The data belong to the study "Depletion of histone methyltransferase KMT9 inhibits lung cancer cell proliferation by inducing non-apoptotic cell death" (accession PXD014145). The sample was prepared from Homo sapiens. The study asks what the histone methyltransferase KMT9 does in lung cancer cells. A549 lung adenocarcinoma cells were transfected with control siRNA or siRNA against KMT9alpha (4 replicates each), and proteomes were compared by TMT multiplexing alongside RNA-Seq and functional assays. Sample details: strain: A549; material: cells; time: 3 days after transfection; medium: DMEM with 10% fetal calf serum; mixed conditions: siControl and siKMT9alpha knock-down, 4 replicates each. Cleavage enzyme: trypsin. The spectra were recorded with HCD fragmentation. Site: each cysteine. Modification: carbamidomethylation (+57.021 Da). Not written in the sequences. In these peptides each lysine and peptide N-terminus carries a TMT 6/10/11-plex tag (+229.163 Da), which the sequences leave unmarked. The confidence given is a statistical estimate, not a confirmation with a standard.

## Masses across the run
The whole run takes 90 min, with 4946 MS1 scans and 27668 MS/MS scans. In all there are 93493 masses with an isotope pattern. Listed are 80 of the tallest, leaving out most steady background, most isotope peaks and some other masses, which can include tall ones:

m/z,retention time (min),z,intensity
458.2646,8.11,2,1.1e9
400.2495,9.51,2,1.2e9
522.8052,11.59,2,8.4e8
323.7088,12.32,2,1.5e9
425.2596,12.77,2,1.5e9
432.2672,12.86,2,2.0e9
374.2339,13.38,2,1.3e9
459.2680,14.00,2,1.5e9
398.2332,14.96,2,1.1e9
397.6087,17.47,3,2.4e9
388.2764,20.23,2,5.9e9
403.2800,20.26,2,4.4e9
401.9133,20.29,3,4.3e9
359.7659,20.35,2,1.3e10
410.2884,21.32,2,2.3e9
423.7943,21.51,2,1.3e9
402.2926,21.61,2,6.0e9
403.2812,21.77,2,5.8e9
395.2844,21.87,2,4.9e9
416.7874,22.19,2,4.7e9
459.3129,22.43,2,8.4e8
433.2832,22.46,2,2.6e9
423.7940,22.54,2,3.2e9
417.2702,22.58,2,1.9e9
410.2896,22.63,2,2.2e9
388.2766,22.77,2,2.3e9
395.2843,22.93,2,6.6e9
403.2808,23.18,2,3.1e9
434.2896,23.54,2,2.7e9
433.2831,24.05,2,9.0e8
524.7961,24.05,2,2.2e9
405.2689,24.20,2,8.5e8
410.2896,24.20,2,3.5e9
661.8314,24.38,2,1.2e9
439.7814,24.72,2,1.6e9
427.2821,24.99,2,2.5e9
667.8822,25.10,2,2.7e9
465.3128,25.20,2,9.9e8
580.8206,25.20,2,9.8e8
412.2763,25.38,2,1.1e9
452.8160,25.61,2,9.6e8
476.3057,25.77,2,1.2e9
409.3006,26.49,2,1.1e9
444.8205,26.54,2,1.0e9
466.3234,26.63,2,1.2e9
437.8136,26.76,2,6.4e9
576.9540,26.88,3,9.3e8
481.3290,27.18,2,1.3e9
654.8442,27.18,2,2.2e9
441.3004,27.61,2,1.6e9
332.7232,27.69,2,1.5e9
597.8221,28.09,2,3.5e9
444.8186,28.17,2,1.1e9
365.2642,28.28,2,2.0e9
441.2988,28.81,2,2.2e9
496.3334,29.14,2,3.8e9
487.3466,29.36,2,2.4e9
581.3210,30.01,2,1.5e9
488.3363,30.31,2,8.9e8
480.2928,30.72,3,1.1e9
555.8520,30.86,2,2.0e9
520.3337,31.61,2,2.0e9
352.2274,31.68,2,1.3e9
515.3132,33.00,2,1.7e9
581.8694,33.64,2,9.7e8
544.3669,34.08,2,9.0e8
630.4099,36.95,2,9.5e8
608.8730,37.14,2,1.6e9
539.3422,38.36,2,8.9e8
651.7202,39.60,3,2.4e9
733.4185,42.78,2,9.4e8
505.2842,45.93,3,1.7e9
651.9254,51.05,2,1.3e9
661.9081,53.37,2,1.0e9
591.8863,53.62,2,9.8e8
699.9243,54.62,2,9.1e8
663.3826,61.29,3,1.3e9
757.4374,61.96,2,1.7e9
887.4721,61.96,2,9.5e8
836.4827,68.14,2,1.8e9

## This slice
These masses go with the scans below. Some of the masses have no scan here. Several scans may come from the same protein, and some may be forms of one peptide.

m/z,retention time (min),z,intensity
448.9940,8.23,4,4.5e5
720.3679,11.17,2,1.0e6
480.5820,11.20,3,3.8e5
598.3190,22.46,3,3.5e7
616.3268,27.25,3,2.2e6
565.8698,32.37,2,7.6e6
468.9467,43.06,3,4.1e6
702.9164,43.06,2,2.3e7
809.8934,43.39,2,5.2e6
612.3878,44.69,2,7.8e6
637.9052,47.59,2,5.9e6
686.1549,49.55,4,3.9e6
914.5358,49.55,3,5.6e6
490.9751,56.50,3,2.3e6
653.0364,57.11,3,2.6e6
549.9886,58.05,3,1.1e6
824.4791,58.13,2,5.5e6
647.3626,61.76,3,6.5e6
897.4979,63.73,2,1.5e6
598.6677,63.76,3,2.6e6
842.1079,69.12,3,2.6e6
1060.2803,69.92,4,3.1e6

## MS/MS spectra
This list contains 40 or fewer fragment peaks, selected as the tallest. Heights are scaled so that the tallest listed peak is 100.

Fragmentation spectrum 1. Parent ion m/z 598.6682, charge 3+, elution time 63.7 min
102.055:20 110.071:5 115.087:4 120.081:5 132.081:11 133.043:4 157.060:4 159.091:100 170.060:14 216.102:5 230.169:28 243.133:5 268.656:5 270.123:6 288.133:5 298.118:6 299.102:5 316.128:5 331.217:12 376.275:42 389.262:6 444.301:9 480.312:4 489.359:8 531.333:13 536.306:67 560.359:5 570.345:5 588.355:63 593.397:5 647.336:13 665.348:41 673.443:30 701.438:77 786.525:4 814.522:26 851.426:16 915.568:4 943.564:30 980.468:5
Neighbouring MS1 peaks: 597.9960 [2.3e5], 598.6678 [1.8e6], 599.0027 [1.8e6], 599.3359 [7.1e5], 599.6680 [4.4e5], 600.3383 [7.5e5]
Explained peaks:
ion	m/z
y1 +K	376.275
y2 +C	536.306
y2++	268.656
y3 +E	665.348
y4 +W	851.426
y5 +E	980.468
b1 +T	331.217
b2 +L	444.301
b3 +S	531.333
b4 +G	588.355
b5 +L	701.438
b6 +L	814.522
b7 +E	943.564
y3-H2O	647.336
b4-H2O	570.345
a4	560.359
a5	673.443
a6	786.525
a7	915.568
int LE	243.133
int EW-CO	288.133
int EW-H2O	298.118
int EW	316.128
immonium E	102.055
immonium C(cam)	133.043
immonium W	159.091
tag ion	230.169
Peptide: TLSGLLEWECK
How sure: confident, 99%

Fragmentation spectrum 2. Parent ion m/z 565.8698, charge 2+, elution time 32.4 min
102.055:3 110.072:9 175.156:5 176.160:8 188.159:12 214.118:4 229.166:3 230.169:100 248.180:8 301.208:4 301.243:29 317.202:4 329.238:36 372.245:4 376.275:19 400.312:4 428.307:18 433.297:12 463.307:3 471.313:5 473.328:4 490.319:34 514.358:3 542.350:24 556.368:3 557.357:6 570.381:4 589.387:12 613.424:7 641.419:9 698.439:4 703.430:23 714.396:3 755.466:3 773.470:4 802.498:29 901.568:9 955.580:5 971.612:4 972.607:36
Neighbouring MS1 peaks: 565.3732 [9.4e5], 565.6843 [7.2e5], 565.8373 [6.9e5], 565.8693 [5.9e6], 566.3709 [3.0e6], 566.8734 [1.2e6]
Explained peaks:
ion	m/z
y1 +K	376.275
y2 +G	433.297
y3 +G	490.319
y4 +V	589.387
y5 +N	703.430
y6 +V	802.498
b1 +V	329.238
b2 +V	428.307
b3 +N	542.350
b4 +V	641.419
b5 +G	698.439
b6 +G	755.466
a1	301.243
a2	400.312
a3	514.358
a4	613.424
parent-NH3++	557.357
int VN	214.118
tag ion	230.169
Peptide: VVNVGGK
How sure: confident, 99%

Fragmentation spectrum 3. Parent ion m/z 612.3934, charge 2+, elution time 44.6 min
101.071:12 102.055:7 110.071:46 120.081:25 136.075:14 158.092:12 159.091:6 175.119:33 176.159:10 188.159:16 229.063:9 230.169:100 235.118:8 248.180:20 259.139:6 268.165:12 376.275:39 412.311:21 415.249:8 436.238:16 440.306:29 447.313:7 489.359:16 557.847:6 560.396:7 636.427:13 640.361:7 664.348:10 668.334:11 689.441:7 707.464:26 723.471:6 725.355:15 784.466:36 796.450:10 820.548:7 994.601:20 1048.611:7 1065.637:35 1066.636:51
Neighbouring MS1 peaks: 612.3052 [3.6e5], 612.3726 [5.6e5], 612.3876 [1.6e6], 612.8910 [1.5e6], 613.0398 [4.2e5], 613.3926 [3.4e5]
Explained peaks:
ion	m/z
y1 +R	175.119
y7	784.466
b2 +PL	440.306
b4 +PV	636.427
b5 +A	707.464
b6 +L	820.548
y1-NH3	158.092
y2-NH3	259.139
a2	412.311
int PVA	268.165
immonium Q	101.071
tag ion	230.169
Peptide: PLPVALQTR
How sure: probable, 90%

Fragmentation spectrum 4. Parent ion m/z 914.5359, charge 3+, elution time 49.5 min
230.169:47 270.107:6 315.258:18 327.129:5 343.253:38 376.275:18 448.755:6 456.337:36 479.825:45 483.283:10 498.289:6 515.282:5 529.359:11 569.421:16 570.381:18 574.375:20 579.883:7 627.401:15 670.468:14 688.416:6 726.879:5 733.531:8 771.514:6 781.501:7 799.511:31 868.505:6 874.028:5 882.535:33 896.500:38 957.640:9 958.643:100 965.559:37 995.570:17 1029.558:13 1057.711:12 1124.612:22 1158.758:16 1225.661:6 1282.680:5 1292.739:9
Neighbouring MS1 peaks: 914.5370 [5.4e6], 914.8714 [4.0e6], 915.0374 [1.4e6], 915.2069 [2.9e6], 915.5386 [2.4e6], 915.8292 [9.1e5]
Explained peaks:
ion	m/z
y1 +K	376.275
y2 +K	733.531
y4 +PQ	958.643
y4++	479.825
y5 +V	1057.711
y5++	529.359
y6 +T	1158.758
y6++	579.883
y12++	874.028
b1 +L	343.253
b2 +L	456.337
b3 +N	570.381
b4 +G	627.401
b7 +PGD	896.500
b8 +V	995.570
b9 +E	1124.612
b10 +T	1225.661
b11 +G	1282.680
a1	315.258
a7	868.505
int PGD	270.107
int GPGD	327.129
tag ion	230.169
Peptide: LLNGPGDVETGTSITVPQKK
How sure: confident, 99%

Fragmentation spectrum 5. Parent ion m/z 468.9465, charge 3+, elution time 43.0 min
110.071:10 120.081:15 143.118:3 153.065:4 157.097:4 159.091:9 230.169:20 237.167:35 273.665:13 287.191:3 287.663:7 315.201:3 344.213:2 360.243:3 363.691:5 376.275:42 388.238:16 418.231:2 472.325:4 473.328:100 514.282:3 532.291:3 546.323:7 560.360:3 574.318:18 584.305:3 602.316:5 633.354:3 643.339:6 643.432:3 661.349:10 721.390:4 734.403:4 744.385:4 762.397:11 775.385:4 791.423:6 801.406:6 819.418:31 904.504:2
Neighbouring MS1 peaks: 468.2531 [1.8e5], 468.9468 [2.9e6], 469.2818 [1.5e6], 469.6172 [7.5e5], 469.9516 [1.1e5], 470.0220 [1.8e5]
Explained peaks:
ion	m/z
y1 +K	376.275
y2 +P	473.328
y2++	237.167
y4 +GL	643.432
b1 +G	287.191
b2 +T	388.238
b3 +W	574.318
b4 +S	661.349
b5 +T	762.397
b6 +G	819.418
b4-H2O	643.339
b5-H2O	744.385
b6-H2O	801.406
a2	360.243
a3	546.323
a4	633.354
a5	734.403
a6	791.423
immonium W	159.091
tag ion	230.169
Peptide: GTWSTGLPK
How sure: confident, 99%

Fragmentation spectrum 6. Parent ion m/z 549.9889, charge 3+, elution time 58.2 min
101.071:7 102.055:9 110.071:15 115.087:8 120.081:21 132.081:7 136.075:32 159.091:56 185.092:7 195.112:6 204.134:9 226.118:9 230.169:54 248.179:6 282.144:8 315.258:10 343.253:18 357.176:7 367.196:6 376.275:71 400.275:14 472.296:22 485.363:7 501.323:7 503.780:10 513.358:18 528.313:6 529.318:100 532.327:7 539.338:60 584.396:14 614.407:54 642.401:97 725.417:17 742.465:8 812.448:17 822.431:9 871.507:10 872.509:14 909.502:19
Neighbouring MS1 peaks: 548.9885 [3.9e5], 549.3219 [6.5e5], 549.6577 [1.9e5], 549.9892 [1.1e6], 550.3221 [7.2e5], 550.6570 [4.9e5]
Explained peaks:
ion	m/z
y1 +K	376.275
y2 +Y	539.338
y3 +W	725.417
y4 +S	812.448
y5 +P	909.502
y6++ +P	503.780
b1 +L	343.253
b2 +E	472.296
b3 +G	529.318
b4 +L	642.401
a1	315.258
a3	501.323
a4	614.407
int PS	185.092
int PP	195.112
int PPS	282.144
immonium E	102.055
immonium Y	136.075
immonium W	159.091
tag ion	230.169
Peptide: LEGLPPSWYK
How sure: confident, 99%

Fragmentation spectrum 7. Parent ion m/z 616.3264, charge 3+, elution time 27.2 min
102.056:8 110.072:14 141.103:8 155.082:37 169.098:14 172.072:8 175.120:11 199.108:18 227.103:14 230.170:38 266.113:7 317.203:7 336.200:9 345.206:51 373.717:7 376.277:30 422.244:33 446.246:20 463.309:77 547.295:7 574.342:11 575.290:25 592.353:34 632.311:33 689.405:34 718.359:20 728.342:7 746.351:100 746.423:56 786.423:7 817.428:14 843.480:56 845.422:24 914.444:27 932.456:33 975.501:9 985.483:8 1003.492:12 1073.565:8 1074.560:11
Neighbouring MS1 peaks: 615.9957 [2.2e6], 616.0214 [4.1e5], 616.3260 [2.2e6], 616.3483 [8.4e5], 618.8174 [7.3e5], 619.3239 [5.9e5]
Explained peaks:
ion	m/z
y1 +K	376.277
y2 +S	463.309
y3 +E	592.353
y4 +P	689.405
y4++	345.206
y5 +G	746.423
y5++	373.717
y6 +P	843.480
y6++	422.244
b1 +S	317.203
b2 +E	446.246
b3 +E	575.290
b4 +G	632.311
b5 +N	746.351
b6 +V	845.422
b7 +S	932.456
b8 +A	1003.492
y3-H2O	574.342
y4-H2O++	336.200
b5-H2O	728.342
b7-H2O	914.444
b8-H2O	985.483
a3	547.295
a5	718.359
a6	817.428
a8	975.501
int AP-CO	141.103
int PG	155.082
int AP	169.098
int GN	172.072
int PE-CO	199.108
int PE	227.103
immonium E	102.056
tag ion	230.170
Peptide: SEEGNVSAPGPESK isolated at M+1
How sure: confident, 99%

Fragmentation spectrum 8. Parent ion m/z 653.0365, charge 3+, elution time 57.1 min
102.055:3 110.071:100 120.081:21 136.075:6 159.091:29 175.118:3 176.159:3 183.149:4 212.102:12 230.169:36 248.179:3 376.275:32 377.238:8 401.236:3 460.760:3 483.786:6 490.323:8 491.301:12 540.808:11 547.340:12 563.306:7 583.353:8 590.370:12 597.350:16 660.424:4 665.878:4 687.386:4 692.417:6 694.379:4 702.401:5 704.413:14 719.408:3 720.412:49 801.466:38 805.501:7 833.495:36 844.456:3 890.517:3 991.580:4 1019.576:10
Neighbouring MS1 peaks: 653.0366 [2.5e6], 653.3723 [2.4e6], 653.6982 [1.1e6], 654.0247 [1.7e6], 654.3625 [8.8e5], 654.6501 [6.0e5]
Explained peaks:
ion	m/z
y1 +K	376.275
y2 +D	491.301
y3 +V	590.370
y4 +N	704.413
y5 +P	801.466
y5++	401.236
b1 +F	377.238
b2 +I	490.323
b4 +TE	720.412
b5 +I	833.495
b6 +W	1019.576
y4-NH3	687.386
y6-H2O++	460.760
b4-H2O	702.401
a4	692.417
a5	805.501
a6	991.580
int PN	212.102
immonium E	102.055
immonium H	110.071
immonium F	120.081
immonium W	159.091
tag ion	230.169
Peptide: FITEIWHPNVDK
How sure: confident, 99%

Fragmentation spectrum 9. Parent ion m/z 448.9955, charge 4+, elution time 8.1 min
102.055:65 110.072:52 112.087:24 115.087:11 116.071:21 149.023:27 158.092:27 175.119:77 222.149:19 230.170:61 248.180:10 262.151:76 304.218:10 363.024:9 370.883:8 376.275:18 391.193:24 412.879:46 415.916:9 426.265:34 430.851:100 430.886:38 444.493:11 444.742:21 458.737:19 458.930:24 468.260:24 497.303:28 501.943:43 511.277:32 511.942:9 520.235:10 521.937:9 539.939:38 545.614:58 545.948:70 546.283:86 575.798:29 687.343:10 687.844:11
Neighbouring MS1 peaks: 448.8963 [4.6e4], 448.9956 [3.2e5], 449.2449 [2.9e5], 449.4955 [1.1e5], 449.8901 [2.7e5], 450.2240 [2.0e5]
Explained peaks:
ion	m/z
y1 +R	175.119
y2 +S	262.151
y3 +E	391.193
y4 +E	520.235
y8++	575.798
b2++ +GR	222.149
b7++	458.737
b9+++ +KE	468.260
b10+++ +E	511.277
y1-NH3	158.092
b2-NH3	426.265
b3-NH3	497.303
parent-H2O++++	444.493
immonium E	102.055
immonium R-NH3	112.087
tag ion	230.170
parent-H2O++++ isotope	444.742
Peptide: GRAEGSEKEESR
How sure: confident, 99%

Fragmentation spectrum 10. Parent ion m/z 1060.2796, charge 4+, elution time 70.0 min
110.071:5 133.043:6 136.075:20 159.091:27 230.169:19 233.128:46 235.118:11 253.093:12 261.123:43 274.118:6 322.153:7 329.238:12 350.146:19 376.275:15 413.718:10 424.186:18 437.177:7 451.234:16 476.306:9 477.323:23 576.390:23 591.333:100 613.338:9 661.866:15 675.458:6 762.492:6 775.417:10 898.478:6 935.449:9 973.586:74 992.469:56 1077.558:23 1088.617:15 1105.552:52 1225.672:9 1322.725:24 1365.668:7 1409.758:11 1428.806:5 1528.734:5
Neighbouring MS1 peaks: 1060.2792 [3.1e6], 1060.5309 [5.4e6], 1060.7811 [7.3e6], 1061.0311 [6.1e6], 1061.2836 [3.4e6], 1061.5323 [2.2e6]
Explained peaks:
ion	m/z
y1 +K	376.275
y2 +T	477.323
y3 +V	576.390
y4 +V	675.458
y5 +S	762.492
y7 +PN	973.586
y8 +D	1088.617
y9 +H	1225.672
y9++	613.338
y10 +P	1322.725
y10++	661.866
y11 +S	1409.758
y14++ +SWL	898.478
b1 +V	329.238
b2 +F	476.306
b3 +D	591.333
b5 +PS	775.417
b6 +C	935.449
b7 +G	992.469
b8 +L	1105.552
b10 +PY	1365.668
b11 +Y	1528.734
a8	1077.558
int PY-CO	233.128
int PH	235.118
int HD	253.093
int PY	261.123
int SW	274.118
int SPH	322.153
int YW	350.146
int PYY	424.186
int SPHD	437.177
immonium H	110.071
immonium C(cam)	133.043
immonium Y	136.075
immonium W	159.091
tag ion	230.169
Peptide: VFDPSCGLPYYWNADTDLVSWLSPHDPNSVVTK
How sure: confident, 99%

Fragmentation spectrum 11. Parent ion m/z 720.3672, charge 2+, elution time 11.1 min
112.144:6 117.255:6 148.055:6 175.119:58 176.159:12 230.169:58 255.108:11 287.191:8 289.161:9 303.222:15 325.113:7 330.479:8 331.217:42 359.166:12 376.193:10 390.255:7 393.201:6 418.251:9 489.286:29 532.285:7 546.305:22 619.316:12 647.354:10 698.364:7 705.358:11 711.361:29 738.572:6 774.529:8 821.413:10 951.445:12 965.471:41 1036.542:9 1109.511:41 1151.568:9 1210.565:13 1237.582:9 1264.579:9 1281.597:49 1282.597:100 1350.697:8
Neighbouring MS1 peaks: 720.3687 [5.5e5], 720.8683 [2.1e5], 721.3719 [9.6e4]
Explained peaks:
ion	m/z
y1 +R	175.119
y2 +N	289.161
y3 +S	376.193
y5 +GV	532.285
y6 +S	619.316
y10	951.445
y12 +SA	1109.511
b1 +T	331.217
b2 +S	418.251
b3 +A	489.286
b4 +G	546.305
b5 +T	647.354
b7 +SS	821.413
b9 +SG	965.471
b11 +VS	1151.568
y3-NH3	359.166
a1	303.222
a2	390.255
parent-H2O++	711.361
tag ion	230.169
Peptide: TSAGTSSSGVSNR
How sure: confident, 99%

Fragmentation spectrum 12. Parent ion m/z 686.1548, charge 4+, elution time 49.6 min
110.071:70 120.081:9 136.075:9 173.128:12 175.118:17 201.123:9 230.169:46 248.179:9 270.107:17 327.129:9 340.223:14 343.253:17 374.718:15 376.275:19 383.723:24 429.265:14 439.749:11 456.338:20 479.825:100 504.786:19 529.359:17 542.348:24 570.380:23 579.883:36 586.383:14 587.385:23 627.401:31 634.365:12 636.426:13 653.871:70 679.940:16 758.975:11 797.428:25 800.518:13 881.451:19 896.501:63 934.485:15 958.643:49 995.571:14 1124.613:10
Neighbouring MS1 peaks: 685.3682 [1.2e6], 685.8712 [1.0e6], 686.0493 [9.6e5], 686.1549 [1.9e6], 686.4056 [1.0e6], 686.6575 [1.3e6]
The same neutral mass as scan 4, at another charge and at about the same time. Shared peaks include scan 4's b7, b8, b9, y1, y4, y4++, y5++ and y6++.
Explained peaks:
ion	m/z
y1 +K	376.275
y4 +PQK	958.643
y4++	479.825
y5++ +V	529.359
y6++ +T	579.883
y7++ +I	636.426
y8++ +S	679.940
y10++ +GT	758.975
b1 +L	343.253
b2 +L	456.338
b3 +N	570.380
b4 +G	627.401
b7 +PGD	896.501
b8 +V	995.571
b9 +E	1124.613
int SI-CO	173.128
int SI	201.123
int PGD	270.107
int GPGD	327.129
tag ion	230.169
Peptide: LLNGPGDVETGTSITVPQKK
How sure: confident, 99%

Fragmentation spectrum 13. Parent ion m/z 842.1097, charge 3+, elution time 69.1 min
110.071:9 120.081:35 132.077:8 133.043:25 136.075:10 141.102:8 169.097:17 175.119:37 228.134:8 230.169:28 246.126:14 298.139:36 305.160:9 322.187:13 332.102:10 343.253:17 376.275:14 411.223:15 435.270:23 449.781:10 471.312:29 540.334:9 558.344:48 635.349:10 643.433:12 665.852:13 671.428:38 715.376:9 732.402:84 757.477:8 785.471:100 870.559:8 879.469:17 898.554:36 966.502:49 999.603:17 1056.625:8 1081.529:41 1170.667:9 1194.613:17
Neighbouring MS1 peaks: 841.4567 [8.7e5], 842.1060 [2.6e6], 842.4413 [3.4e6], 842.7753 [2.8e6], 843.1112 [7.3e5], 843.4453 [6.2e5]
Explained peaks:
ion	m/z
y1 +R	175.119
y2 +F	322.187
y3 +L	435.270
y5 +AE	635.349
y6 +P	732.402
y7 +F	879.469
y8 +S	966.502
y9 +D	1081.529
y10 +L	1194.613
b1 +L	343.253
b2 +Q	471.312
b3 +S	558.344
b4 +L	671.428
b5 +N	785.471
b6 +L	898.554
b7 +T	999.603
b8 +G	1056.625
b9 +N	1170.667
y2-NH3	305.160
y6-NH3	715.376
b3-H2O	540.334
a4	643.433
a5	757.477
a6	870.559
int PA-CO	141.102
int PA	169.097
int LN	228.134
int PAE	298.139
int GNC	332.102
int PAEL	411.223
immonium F	120.081
immonium C(cam)	133.043
tag ion	230.169
Peptide: LQSLNLTGNCLDSFPAELFR
How sure: confident, 99%

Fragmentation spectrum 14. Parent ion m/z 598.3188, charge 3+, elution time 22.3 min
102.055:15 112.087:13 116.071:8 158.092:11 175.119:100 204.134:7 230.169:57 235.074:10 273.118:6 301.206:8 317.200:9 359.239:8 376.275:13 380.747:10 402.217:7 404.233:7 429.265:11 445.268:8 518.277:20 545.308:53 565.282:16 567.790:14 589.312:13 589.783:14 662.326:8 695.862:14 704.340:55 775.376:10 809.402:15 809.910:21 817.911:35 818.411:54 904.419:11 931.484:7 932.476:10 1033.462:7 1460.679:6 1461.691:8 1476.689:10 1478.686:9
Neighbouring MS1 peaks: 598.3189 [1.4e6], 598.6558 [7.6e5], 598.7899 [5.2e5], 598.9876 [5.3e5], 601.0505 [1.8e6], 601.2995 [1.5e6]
Explained peaks:
ion	m/z
y1 +R	175.119
y4++ +KLD	380.747
y5++ +E	445.268
y7++ +AE	545.308
b1 +S	317.200
b2 +S	404.233
b3 +N	518.277
b4 +A	589.312
b5 +D	704.340
b6 +A	775.376
b7 +E	904.419
b8 +E	1033.462
b9++ +K	695.862
y1-NH3	158.092
y2-NH3	273.118
immonium E	102.055
immonium R-NH3	112.087
tag ion	230.169
Peptide: SSNADAEEKLDR
How sure: confident, 99%

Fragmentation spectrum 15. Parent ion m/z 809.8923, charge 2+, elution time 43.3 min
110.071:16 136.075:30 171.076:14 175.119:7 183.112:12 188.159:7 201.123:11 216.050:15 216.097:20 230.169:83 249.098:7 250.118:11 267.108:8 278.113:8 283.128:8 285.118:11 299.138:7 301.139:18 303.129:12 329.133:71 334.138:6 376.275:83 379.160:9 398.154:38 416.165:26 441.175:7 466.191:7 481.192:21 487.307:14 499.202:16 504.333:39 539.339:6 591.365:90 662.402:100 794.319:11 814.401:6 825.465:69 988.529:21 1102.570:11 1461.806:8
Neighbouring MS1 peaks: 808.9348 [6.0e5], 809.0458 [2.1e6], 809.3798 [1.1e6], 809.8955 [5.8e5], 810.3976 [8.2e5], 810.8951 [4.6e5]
Explained peaks: none
Peptide: unknown

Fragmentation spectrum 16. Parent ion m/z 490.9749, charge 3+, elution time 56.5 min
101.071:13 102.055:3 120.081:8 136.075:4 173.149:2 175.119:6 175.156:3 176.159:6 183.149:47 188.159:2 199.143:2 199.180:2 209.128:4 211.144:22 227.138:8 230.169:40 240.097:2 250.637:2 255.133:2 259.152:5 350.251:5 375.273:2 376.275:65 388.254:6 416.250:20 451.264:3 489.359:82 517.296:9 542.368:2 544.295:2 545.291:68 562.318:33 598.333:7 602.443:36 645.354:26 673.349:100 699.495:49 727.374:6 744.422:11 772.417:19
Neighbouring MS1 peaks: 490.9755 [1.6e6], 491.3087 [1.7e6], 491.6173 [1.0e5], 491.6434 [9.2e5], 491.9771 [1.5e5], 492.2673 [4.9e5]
Explained peaks:
ion	m/z
y1 +K	376.275
y2 +I	489.359
y3 +L	602.443
y4 +P	699.495
y4++	350.251
b1 +W	416.250
b2 +E	545.291
b3 +Q	673.349
b4 +V	772.417
a1	388.254
a2	517.296
a3	645.354
a4	744.422
int PL-CO	183.149
int PL	211.144
immonium Q	101.071
immonium E	102.055
tag ion	230.169
Peptide: WEQVPLIK
How sure: confident, 99%

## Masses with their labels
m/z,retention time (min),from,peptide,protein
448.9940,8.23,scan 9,GRAEGSEKEESR,LRRC47
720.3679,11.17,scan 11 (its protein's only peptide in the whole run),TSAGTSSSGVSNR,KMT2A (rests on one peptide)
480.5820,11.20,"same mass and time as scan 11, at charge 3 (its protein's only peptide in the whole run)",TSAGTSSSGVSNR,KMT2A (rests on one peptide)
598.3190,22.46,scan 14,SSNADAEEKLDR,PQBP1
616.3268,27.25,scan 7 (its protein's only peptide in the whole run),SEEGNVSAPGPESK isolated at M+1,KMT2A (rests on one peptide)
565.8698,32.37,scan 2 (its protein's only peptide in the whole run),VVNVGGK,RAB4B (rests on one peptide)
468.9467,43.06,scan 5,GTWSTGLPK,PQBP1
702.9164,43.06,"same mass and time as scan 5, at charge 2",GTWSTGLPK,PQBP1
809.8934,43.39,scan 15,unknown,-
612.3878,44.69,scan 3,PLPVALQTR,PQBP1
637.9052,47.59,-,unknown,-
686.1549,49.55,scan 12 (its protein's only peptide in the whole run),LLNGPGDVETGTSITVPQKK,TMEM165 (rests on one peptide)
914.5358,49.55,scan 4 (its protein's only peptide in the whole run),LLNGPGDVETGTSITVPQKK,TMEM165 (rests on one peptide)
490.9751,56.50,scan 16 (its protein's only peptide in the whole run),WEQVPLIK,DTYMK (rests on one peptide)
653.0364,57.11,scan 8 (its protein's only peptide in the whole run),FITEIWHPNVDK,UBE2G1 (rests on one peptide)
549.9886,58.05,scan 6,LEGLPPSWYK,PQBP1
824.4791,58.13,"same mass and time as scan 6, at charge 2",LEGLPPSWYK,PQBP1
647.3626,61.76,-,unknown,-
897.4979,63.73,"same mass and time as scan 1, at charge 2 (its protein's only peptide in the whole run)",TLSGLLEWECK,HNRNPLL (rests on one peptide)
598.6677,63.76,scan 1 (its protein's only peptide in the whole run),TLSGLLEWECK,HNRNPLL (rests on one peptide)
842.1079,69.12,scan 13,LQSLNLTGNCLDSFPAELFR,LRRC47
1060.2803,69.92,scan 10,VFDPSCGLPYYWNADTDLVSWLSPHDPNSVVTK,PQBP1

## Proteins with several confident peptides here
- Scans 3, 5, 6, 10 and 14: 5 peptides of Polyglutamine-binding protein 1 (PQBP1, O60828). These scans cover residues 2-10, 45-87, 94-105 and 215-223 of its 265 residues.
- Scans 7 and 11: 2 peptides of Histone-lysine N-methyltransferase 2A (KMT2A, Q03164). These scans cover residues 722-734 and 1271-1284 of its 3969 residues.
- Scans 9 and 13: 2 peptides of Leucine-rich repeat-containing protein 47 (LRRC47, Q8N1G4). These scans cover residues 155-174 and 270-281 of its 583 residues.